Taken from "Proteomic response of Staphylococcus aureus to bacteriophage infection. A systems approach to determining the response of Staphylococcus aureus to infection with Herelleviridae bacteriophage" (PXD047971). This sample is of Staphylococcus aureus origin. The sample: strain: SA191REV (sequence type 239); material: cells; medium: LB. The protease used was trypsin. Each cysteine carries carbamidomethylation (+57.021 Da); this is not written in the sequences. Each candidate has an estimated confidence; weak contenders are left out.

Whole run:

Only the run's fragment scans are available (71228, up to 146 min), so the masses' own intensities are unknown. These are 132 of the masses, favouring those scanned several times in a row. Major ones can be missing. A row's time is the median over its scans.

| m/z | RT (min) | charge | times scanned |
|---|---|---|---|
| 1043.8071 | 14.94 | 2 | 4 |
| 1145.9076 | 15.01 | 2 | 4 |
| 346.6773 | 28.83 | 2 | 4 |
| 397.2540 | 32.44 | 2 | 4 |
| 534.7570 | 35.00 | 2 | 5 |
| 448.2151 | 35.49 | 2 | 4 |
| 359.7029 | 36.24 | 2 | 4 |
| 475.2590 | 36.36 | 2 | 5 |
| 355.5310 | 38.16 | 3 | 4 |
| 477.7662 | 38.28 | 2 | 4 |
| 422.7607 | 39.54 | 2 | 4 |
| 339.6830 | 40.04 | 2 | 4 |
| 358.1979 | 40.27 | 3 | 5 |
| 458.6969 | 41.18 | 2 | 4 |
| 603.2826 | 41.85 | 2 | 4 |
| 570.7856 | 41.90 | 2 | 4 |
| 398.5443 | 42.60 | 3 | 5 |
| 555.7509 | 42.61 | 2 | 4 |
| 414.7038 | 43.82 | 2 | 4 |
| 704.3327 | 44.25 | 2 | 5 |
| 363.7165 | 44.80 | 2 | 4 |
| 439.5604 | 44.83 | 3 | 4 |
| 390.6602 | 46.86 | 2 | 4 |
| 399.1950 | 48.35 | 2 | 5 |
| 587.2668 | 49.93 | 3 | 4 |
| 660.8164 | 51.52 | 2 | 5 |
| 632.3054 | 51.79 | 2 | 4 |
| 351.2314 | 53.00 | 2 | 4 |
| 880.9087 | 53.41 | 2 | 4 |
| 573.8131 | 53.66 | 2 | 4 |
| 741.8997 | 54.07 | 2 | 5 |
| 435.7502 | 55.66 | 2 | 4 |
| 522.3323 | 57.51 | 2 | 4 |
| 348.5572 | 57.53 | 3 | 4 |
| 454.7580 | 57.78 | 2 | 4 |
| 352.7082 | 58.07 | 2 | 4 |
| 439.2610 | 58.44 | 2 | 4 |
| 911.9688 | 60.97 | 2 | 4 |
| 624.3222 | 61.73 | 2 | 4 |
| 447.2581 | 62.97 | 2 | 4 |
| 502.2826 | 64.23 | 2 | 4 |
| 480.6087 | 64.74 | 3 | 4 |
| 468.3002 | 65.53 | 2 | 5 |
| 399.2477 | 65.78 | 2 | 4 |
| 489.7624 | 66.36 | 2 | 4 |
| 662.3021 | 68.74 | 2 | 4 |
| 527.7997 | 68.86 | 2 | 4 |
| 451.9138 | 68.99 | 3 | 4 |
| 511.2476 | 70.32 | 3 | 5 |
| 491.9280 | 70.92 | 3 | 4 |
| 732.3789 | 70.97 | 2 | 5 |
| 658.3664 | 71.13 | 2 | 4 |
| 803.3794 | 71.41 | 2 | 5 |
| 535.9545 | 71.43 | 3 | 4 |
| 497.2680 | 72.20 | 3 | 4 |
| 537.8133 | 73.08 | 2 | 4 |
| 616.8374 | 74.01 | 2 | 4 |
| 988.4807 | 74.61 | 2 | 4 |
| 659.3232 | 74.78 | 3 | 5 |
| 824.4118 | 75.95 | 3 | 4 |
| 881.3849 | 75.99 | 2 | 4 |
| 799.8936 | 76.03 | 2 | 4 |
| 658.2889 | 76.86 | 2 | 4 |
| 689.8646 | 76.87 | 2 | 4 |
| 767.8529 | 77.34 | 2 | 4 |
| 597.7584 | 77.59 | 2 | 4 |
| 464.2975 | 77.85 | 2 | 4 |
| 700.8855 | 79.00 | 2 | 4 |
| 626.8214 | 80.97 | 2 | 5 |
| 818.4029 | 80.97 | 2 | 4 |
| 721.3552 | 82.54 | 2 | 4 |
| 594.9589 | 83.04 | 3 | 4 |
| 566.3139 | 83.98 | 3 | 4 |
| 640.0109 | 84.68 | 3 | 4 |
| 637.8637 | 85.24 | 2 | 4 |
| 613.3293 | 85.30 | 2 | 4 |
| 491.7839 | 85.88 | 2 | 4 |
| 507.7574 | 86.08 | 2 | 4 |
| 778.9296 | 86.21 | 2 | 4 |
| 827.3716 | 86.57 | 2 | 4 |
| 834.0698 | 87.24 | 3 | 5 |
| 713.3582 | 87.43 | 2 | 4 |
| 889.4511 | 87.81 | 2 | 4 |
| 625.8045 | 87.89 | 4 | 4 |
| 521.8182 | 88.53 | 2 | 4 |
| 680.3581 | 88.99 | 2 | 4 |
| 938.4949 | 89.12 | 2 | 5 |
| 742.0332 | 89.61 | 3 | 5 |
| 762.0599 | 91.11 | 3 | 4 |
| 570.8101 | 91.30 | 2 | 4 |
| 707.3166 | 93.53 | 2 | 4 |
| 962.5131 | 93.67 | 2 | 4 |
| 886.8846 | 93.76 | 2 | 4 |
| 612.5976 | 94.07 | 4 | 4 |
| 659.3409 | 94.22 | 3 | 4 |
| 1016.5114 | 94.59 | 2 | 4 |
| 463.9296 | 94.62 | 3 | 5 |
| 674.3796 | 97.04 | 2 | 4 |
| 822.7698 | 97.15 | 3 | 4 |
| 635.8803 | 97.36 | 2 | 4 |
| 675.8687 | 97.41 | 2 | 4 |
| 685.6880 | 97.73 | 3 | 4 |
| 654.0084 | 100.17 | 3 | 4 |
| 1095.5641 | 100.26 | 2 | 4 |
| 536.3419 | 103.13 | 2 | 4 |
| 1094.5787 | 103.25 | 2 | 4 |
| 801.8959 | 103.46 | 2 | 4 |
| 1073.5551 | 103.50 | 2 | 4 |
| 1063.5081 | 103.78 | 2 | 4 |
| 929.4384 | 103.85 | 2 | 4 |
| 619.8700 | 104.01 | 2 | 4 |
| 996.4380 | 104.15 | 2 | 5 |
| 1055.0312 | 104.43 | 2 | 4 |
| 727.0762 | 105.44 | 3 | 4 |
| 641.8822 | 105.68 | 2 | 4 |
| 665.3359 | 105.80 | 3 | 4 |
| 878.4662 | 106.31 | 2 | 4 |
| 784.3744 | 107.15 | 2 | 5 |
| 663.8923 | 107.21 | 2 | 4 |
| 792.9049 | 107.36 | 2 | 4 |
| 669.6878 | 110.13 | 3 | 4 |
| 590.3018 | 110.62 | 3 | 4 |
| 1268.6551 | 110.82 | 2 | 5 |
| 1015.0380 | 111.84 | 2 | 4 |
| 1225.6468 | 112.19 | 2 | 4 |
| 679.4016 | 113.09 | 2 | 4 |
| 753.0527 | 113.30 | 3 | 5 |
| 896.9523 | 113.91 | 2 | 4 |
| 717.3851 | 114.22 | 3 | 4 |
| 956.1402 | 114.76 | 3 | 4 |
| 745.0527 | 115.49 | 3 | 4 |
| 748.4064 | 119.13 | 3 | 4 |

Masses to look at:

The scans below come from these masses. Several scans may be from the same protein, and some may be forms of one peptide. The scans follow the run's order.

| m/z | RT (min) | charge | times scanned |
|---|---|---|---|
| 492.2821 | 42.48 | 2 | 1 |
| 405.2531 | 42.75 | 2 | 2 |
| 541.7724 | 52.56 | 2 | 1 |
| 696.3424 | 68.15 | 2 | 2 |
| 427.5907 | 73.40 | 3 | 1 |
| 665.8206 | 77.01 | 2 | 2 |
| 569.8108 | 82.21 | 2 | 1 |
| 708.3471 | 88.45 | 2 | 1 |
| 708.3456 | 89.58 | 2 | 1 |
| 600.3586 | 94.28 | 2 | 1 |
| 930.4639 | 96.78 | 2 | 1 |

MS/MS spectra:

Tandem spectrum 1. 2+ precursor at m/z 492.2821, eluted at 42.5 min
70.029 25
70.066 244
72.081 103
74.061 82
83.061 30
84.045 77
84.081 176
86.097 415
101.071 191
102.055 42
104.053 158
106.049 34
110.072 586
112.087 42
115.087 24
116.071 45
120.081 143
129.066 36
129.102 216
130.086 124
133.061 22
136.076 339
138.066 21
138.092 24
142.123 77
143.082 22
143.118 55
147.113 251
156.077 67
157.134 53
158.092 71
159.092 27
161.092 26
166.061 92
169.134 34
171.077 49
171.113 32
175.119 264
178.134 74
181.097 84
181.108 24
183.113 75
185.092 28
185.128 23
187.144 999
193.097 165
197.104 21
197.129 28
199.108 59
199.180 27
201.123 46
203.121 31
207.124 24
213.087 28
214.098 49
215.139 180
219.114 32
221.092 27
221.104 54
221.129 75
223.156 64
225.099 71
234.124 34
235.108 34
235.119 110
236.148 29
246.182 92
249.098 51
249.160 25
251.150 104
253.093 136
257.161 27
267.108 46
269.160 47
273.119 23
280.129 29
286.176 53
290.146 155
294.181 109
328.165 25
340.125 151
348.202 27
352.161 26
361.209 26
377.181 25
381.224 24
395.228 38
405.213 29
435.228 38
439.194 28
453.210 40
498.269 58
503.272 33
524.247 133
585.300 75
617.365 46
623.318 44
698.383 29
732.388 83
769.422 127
Assignments: y1 +K 147.11; y2 +V 246.18; y3 +D 361.21; y4 +H 498.27; y5 +S 585.30; y6 +L 698.38; y7 +A 769.42; b2 +TI 215.14; b3 +A 286.18; y1-H2O 129.10; y1-NH3 130.09; b2-H2O 197.13; a1 74.06; a2 187.14; internal SHD 340.13; internal HDV 352.16; internal SHDV 439.19; internal LSHD 453.21; immonium V 72.08; immonium K-NH3 84.08; immonium L/I 86.10; immonium H 110.07
Likeliest peptide: TIALSHDVK
How sure: high, 95%
Alternatives: none

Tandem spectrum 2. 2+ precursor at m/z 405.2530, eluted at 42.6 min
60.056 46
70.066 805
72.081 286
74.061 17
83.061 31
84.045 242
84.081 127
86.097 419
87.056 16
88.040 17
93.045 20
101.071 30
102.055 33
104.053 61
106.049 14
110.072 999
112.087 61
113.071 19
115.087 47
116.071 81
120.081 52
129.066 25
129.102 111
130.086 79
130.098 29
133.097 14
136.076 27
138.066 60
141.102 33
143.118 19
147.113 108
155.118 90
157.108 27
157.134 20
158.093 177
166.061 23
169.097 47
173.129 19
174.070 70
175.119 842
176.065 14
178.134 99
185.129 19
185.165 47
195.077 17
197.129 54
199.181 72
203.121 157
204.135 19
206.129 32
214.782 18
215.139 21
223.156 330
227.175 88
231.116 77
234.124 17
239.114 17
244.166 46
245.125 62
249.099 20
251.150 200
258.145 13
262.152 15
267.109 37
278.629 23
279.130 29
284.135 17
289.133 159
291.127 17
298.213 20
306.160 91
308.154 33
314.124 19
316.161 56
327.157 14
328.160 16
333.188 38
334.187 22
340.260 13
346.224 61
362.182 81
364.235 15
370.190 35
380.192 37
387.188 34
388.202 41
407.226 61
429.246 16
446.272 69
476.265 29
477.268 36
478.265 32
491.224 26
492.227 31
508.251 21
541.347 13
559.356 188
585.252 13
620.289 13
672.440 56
Assignments: y1 +R 175.12; y2 +S 262.15; y3 +A 333.19; y4 +I 446.27; y5 +I 559.36; y6 +L 672.44; b2 +HL 251.15; b3 +I 364.24; y1-H2O 157.11; y1-NH3 158.09; y2-NH3 245.13; y3-NH3 316.16; y4-NH3 429.25; y5-H2O 541.35; b3-H2O 346.22; a2 223.16; internal IA-CO 157.13; internal IA 185.13; internal LI-CO 199.18; internal LI 227.18; internal IIA 298.21; internal LII 340.26; immonium L/I 86.10; immonium H 110.07; immonium R-NH3 112.09
Likeliest peptide: HLIIASR
How sure: very high, 99%
Alternatives: none

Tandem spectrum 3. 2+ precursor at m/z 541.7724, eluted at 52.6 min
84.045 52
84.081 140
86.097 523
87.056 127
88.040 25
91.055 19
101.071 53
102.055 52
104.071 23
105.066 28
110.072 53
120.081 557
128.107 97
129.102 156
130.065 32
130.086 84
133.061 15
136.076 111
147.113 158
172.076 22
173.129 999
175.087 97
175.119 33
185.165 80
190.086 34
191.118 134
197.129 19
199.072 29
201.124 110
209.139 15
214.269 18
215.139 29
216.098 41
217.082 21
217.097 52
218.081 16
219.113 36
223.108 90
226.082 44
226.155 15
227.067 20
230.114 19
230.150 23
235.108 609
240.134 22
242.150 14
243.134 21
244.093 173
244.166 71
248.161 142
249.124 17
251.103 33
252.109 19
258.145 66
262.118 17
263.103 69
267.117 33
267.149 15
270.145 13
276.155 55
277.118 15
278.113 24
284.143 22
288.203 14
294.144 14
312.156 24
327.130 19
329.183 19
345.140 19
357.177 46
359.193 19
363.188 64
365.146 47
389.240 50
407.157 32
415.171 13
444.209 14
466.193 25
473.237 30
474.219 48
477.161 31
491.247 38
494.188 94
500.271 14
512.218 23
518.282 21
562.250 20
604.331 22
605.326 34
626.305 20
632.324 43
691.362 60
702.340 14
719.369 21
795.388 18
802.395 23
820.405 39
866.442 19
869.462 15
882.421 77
Assignments: y1 +K 147.11; y2 +E 276.16; y3 +I 389.24; y4 +E 518.28; y5 +N 632.32; y6 +Y 795.39; y7 +S 882.42; b2 +SI 201.12; y1-H2O 129.10; y1-NH3 130.09; y2-H2O 258.15; y4-H2O 500.27; b3-H2O 270.15; a2 173.13; internal NEI 357.18; internal SYN 365.15; internal YNE 407.16; internal SYNE 494.19; immonium E-H2O 84.05; immonium K-NH3 84.08; immonium L/I 86.10; immonium N 87.06; immonium E 102.06; immonium Y 136.08
Likeliest peptide: SISYNEIEK
How sure: very high, 99%
Alternatives: none

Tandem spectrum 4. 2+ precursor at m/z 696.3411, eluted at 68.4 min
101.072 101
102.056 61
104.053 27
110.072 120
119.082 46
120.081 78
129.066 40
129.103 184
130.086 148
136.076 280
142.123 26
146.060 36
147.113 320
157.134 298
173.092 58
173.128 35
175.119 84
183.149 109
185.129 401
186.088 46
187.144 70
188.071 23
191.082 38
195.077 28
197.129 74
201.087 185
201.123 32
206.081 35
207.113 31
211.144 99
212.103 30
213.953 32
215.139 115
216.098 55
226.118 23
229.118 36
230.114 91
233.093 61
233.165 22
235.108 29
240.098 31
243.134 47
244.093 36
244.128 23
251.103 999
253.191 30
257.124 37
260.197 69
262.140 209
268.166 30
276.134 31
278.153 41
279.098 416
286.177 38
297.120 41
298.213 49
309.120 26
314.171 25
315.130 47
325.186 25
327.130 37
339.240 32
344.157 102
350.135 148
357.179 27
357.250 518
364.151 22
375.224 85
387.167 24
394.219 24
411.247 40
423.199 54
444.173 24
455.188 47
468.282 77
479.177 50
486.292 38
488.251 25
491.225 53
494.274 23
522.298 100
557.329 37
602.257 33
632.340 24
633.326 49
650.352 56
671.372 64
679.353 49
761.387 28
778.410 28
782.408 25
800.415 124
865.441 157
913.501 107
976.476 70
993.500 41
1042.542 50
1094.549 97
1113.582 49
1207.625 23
Assignments: y1 +K 147.11; y2 +L 260.20; y3 +P 357.25; y4 +E 486.29; y5 +A 557.33; y6 +N 671.37; y7 +E 800.42; y8 +I 913.50; y9 +E 1042.54; y10 +A 1113.58; b2 +DY 279.10; b3 +A 350.14; b4 +E 479.18; y1-H2O 129.10; y1-NH3 130.09; y3-H2O 339.24; y4-H2O 468.28; y7-H2O 782.41; a2 251.10; internal AE-CO 173.09; internal PL-CO 183.15; internal NA 186.09; internal AE 201.09; internal YA-CO 207.11; internal PL 211.14; internal EI-CO 215.14; internal EN-CO 216.10; internal YA 235.11; internal EI 243.13; internal EN 244.09; internal ENA-H2O 297.12; internal AEI 314.17; internal ENA 315.13; internal IEN 357.18; internal YAE 364.15; internal ENAE 444.17; immonium E 102.06; immonium Y 136.08
Likeliest peptide: DYAEIENAEPLK
How sure: very high, 99%
Alternatives: none
Probable co-eluting peptide: LALTQSQQFIDK, charge 2, m/z 696.38; its peaks: b2 185.13; y2 262.14; b3 298.21; y3 375.22; y5 650.35; y6 778.41; y7 865.44; y8 993.50; y9 1094.55; y10 1207.63

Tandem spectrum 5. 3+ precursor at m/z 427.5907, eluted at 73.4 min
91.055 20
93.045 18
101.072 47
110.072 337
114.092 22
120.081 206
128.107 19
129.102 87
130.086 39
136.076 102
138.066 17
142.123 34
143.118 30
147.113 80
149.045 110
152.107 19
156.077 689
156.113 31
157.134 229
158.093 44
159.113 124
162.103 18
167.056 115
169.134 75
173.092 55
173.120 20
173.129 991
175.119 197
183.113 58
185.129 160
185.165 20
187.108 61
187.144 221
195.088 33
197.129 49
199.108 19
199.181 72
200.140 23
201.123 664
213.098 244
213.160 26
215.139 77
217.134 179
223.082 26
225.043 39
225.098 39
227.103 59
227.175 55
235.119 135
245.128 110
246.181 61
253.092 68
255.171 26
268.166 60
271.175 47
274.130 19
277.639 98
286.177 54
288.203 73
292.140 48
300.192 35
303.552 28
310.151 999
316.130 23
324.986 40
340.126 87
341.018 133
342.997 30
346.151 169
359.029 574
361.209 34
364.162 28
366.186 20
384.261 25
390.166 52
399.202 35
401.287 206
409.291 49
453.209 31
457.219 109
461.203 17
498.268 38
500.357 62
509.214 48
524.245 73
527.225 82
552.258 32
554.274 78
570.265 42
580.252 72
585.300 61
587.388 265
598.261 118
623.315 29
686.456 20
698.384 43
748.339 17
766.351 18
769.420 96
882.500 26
Relative to scan 1, the neutral mass is about 297.20 Da heavier. Shared peaks include that scan's y1, y2, y3, y4, y5, y6 and y7.
Assignments: y1 +K 147.11; y2 +V 246.18; y3 +D 361.21; y4 +H 498.27; y5 +S 585.30; y6 +L 698.38; y7 +A 769.42; y8 +I 882.50; b2 +IA 185.13; y1-H2O 129.10; y1-NH3 130.09; a2 157.13; immonium H 110.07
Likeliest peptide: IALTIALSHDVK
How sure: high, 90%
Alternatives: none
Probable co-eluting peptide: HPEYAVSVLLR, charge 3, m/z 428.57; its peaks: y1 175.12; b2 235.12; y2 288.20; b3 364.16; y3 401.29; y4 500.36; b4 527.23; y5 587.39; b5 598.26; y6 686.46

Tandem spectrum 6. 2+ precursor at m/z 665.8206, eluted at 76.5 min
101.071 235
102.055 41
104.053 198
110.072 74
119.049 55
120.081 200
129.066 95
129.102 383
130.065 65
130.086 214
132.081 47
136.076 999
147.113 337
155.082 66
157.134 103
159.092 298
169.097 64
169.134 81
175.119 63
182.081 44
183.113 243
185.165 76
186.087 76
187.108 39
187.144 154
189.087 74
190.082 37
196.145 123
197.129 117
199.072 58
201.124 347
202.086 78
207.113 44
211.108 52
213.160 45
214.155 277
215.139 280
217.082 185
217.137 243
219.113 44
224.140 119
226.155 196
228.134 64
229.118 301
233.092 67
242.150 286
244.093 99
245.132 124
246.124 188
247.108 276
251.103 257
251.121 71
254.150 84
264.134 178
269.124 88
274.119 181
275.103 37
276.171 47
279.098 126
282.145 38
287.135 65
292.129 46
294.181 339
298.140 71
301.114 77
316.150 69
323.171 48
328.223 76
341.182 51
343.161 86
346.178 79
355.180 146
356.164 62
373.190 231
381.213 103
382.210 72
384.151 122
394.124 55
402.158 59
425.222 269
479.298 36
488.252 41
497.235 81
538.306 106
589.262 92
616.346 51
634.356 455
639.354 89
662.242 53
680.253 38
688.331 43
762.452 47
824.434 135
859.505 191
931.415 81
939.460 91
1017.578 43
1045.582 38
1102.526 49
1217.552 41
Assignments: y1 +K 147.11; y2 +F 294.18; y3 +M 425.22; y4 +I 538.31; y5 +T 639.35; y7 +GQ 824.43; y8 +D 939.46; y9 +Y 1102.53; y10 +D 1217.55; b2 +ID 229.12; y1-H2O 129.10; y1-NH3 130.09; y2-H2O 276.17; b2-H2O 211.11; a2 201.12; internal GQT-H2O 269.12; internal GQT 287.14; internal DGQ 301.11; internal TIM 346.18; internal DYD 394.12; immonium Q 101.07; immonium M 104.05; immonium F 120.08; immonium Y 136.08
Likeliest peptide: IDYDGQTIMFK
How sure: very high, 99%
Alternatives: none

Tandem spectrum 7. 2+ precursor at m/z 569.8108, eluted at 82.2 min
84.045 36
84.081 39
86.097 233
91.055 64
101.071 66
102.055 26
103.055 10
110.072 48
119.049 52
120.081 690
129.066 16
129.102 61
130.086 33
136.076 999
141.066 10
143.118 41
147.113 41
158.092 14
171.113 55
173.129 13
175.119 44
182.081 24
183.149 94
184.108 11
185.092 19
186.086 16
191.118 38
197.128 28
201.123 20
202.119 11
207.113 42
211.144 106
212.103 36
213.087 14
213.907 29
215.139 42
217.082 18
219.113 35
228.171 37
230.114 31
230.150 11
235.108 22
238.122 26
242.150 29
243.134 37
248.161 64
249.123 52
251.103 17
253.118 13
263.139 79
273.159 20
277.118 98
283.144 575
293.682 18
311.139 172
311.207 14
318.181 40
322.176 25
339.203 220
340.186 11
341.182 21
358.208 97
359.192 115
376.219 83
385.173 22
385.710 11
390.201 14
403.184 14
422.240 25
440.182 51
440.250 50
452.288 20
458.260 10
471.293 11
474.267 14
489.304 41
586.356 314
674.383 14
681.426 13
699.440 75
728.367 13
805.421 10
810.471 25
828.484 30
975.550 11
Assignments: y1 +K 147.11; y2 +T 248.16; y3 +Q 376.22; y4 +L 489.30; y5 +P 586.36; y5²⁺ 293.68; y6 +L 699.44; y7 +E 828.48; y8 +F 975.55; b2 +YF 311.14; b3 +E 440.18; y1-H2O 129.10; y1-NH3 130.09; y2-H2O 230.15; y3-H2O 358.21; y3-NH3 359.19; y4-H2O 471.29; y6-H2O 681.43; y7-H2O 810.47; a2 283.14; internal LP-CO 183.15; internal QT-CO 202.12; internal LP 211.14; internal QT-H2O 212.10; internal EL-CO 215.14; internal QT 230.11; internal LQ 242.15; internal EL 243.13; internal FE-CO 249.12; internal FE 277.12; internal ELP-H2O 322.18; internal PLQ 339.20; internal ELP 340.19; internal FEL 390.20; internal PLQT 440.25; internal LPLQ 452.29; immonium E-H2O 84.05; immonium K-NH3 84.08; immonium L/I 86.10; immonium Q 101.07; immonium E 102.06; immonium F 120.08; immonium Y 136.08
Likeliest peptide: YFELPLQTK
How sure: very high, 99%
Alternatives: none

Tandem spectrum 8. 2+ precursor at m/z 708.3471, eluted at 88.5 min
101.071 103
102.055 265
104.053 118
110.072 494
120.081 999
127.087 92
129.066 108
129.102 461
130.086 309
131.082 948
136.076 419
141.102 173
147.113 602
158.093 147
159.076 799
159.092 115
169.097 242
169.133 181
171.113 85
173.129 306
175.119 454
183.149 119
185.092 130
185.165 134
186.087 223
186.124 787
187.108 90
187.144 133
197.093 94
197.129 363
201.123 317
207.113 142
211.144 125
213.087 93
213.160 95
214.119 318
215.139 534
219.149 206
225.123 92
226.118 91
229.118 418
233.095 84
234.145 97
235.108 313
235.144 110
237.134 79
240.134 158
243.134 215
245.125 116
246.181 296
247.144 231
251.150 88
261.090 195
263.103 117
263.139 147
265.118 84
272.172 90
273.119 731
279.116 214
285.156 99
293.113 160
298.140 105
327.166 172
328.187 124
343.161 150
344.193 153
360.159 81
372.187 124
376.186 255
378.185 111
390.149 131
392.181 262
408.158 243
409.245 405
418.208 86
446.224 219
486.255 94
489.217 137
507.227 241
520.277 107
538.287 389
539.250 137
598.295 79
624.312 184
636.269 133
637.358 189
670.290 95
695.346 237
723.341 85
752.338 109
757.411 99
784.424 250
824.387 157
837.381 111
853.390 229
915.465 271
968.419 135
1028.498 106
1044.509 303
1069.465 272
Assignments: y1 +K 147.11; y2 +V 246.18; y3 +Y 409.25; y4 +E 538.29; y5 +V 637.36; y6 +F 784.42; y7 +M 915.47; y8 +E 1044.51; b2 +SA 159.08; b3 +N 273.12; b4 +V 372.19; y1-H2O 129.10; y1-NH3 130.09; y4-H2O 520.28; a2 131.08; a3 245.13; a4 344.19; internal ANV 285.16; internal NVE 343.16; internal VEM 360.16; internal FVE 376.19; internal MFV 378.19; internal EMF-H2O 390.15; internal VEY 392.18; internal EMF 408.16; internal VEMF 507.23; internal FVEY 539.25; immonium E 102.06; immonium M 104.05; immonium F 120.08; immonium Y 136.08
Likeliest peptide: SANVEMFVEYVK
How sure: very high, 99%
Alternatives: none

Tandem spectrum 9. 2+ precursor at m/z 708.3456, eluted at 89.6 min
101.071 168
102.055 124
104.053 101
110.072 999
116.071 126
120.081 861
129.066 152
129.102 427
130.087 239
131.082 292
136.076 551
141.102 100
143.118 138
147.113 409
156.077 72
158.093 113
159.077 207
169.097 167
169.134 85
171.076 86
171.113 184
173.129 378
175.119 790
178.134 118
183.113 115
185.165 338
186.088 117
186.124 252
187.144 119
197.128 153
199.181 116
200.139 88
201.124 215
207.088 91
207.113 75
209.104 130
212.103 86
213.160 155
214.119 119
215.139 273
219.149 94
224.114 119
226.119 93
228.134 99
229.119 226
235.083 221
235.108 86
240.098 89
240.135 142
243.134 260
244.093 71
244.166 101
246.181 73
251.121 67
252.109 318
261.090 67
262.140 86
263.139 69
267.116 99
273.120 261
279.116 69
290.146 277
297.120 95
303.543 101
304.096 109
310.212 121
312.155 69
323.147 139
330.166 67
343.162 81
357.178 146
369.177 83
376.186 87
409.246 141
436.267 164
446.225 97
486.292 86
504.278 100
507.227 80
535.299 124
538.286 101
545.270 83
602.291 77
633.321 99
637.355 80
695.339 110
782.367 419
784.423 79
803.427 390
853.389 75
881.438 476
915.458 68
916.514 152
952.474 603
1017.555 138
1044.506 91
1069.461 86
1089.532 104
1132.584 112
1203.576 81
The same precursor as scan 8. The peaks in common include scan 8's y1, y2, y3, y4, y5, y6, y7 and y8.
Assignments: y1 +K 147.11; y2 +V 246.18; y3 +Y 409.25; y4 +E 538.29; y5 +V 637.36; y6 +F 784.42; y7 +M 915.46; y8 +E 1044.51; b2 +SA 159.08; b3 +N 273.12; y1-H2O 129.10; y1-NH3 130.09; a2 131.08; internal NVE 343.16; internal FVE 376.19; internal VEMF 507.23; immonium E 102.06; immonium M 104.05; immonium F 120.08; immonium Y 136.08
Likeliest peptide: SANVEMFVEYVK
How sure: very high, 99%
Alternatives: none

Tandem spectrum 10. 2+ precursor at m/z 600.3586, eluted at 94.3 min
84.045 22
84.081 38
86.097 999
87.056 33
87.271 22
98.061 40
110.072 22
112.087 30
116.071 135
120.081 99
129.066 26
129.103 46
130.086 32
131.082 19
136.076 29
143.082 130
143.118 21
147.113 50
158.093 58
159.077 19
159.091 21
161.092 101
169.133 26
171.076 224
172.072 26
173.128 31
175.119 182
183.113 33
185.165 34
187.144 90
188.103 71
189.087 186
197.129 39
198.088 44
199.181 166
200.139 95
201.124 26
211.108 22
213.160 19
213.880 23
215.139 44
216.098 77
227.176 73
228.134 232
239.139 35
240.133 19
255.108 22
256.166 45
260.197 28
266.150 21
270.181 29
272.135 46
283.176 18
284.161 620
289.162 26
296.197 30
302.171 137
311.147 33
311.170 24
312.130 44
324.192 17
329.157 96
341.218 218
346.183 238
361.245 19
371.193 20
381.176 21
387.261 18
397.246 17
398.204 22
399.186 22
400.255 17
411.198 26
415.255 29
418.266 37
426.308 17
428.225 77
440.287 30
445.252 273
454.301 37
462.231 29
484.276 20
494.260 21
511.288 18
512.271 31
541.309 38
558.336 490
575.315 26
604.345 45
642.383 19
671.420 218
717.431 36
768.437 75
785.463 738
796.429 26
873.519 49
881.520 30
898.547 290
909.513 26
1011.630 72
Assignments: y1 +R 175.12; y2 +N 289.16; y3 +G 346.18; y4 +V 445.25; y5 +L 558.34; y6 +I 671.42; y7 +N 785.46; y8 +I 898.55; y9 +L 1011.63; b2 +ST 189.09; b3 +L 302.17; b4 +I 415.26; b6 +NI 642.38; y1-NH3 158.09; y2-NH3 272.14; y3-NH3 329.16; y4-NH3 428.23; y5-NH3 541.31; y7-NH3 768.44; y8-NH3 881.52; b2-H2O 171.08; b3-H2O 284.16; b4-H2O 397.25; b5-H2O 511.29; b5-NH3 512.27; a2 161.09; a4 387.26; internal GN 172.07; internal LV-CO 185.17; internal TL-CO 187.14; internal TL-H2O 197.13; internal LI-CO 199.18; internal IN-CO 200.14; internal LV 213.16; internal TL 215.14; internal LI 227.18; internal IN 228.13; internal LVG 270.18; internal LIN 341.22; internal NILV 440.29; internal LINI 454.30; immonium L/I 86.10; immonium N 87.06; immonium R-NH3 112.09
Likeliest peptide: STLINILVGNR
How sure: very high, 99%
Alternatives: none

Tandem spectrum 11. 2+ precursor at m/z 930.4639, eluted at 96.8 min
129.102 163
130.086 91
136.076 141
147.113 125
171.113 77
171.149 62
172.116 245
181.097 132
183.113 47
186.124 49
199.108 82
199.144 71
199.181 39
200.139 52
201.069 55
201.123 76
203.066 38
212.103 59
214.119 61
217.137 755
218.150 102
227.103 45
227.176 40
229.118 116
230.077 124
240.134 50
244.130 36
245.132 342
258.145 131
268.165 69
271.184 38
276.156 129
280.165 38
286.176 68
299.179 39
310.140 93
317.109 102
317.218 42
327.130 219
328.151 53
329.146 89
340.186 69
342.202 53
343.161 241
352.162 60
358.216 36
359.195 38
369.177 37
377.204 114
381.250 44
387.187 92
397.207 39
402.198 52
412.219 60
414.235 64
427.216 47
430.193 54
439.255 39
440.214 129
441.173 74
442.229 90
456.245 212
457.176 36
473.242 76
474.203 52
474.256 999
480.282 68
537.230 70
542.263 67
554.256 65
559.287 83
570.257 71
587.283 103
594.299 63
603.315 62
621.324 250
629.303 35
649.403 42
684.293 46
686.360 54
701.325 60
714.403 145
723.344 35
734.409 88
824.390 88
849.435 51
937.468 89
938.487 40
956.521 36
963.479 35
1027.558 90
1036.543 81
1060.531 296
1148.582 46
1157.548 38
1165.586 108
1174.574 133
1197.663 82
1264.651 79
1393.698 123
Assignments: y1 +K 147.11; y2 +E 276.16; y3 +T 377.20; y4 +P 474.26; y5 +F 621.32; y6 +L 734.41; y7 +D 849.44; y8 +N 963.48; y9 +P 1060.53; y10 +N 1174.57; b2 +MI 245.13; b3 +L 358.22; b4 +D 473.24; b5 +N 587.28; b6 +V 686.36; y1-H2O 129.10; y1-NH3 130.09; y2-H2O 258.15; y3-H2O 359.20; y4-H2O 456.25; y5-H2O 603.32; y10-NH3 1157.55; b5-NH3 570.26; a2 217.14; a5 559.29; internal PT-CO 171.11; internal PT-H2O 181.10; internal NV-CO 186.12; internal PT 199.11; internal IL-CO 199.18; internal LD-CO 201.12; internal NP 212.10; internal NV 214.12; internal IL 227.18; internal LD 229.12; internal DN 230.08; internal PTE-H2O 310.14; internal PND 327.13; internal PTE 328.15; internal DNV 329.15; internal ILD 342.20; internal LDN 343.16; internal PNDL 440.21; internal NPND 441.17; internal LDNV 442.23
Likeliest peptide: MILDNVNPNDLFPTEK
How sure: very high, 99%
Alternatives: none
Probable co-eluting peptide: VVSLLHGSYALGLLDAEDKDTIYVAK, charge 3, m/z 930.84; its peaks: b2 199.14; y2 218.15; b3 286.18; y3 317.22; y4 480.28; b6 649.40; b9 956.52; b10 1027.56; b12 1197.66

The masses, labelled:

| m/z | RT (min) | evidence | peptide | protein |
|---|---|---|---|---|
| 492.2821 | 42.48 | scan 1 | TIALSHDVK | ABC transporter ATP-binding protein (A0A7Z1SD46) |
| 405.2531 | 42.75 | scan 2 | HLIIASR | ABC transporter ATP-binding protein (A0A7Z1SD46) |
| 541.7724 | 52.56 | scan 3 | SISYNEIEK | YokE-like PH domain-containing protein (A0A641A8C6) |
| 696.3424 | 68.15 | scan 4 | DYAEIENAEPLK | ABC transporter ATP-binding protein (A0A7Z1SD46) |
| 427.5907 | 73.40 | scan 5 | IALTIALSHDVK | ABC transporter ATP-binding protein (A0A7Z1SD46) |
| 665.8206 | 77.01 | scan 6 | IDYDGQTIMFK | YokE-like PH domain-containing protein (A0A641A8C6) |
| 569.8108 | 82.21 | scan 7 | YFELPLQTK | ABC transporter ATP-binding protein (A0A7Z1SD46) |
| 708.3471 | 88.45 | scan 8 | SANVEMFVEYVK | a variant or close relative of YokE-like PH domain-containing protein (A0A641A8C6) |
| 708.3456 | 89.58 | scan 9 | SANVEMFVEYVK | a variant or close relative of YokE-like PH domain-containing protein (A0A641A8C6) |
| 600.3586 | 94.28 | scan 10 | STLINILVGNR | ABC transporter ATP-binding protein (A0A7Z1SD46) |
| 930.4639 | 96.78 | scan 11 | MILDNVNPNDLFPTEK | YokE-like PH domain-containing protein (A0A641A8C6) |

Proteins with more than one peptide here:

- Scans 1, 2, 4, 5, 7 and 10: 6 peptides of ABC transporter ATP-binding protein (CV021_06935, A0A7Z1SD46). These scans cover residues 45-55, 120-128, 140-151, 237-243 and 255-266 of its 280 residues.
- Scans 3, 6, 8, 9 and 11: 4 peptides of YokE-like PH domain-containing protein (D7S40_08865, A0A641A8C6) or of its close relatives.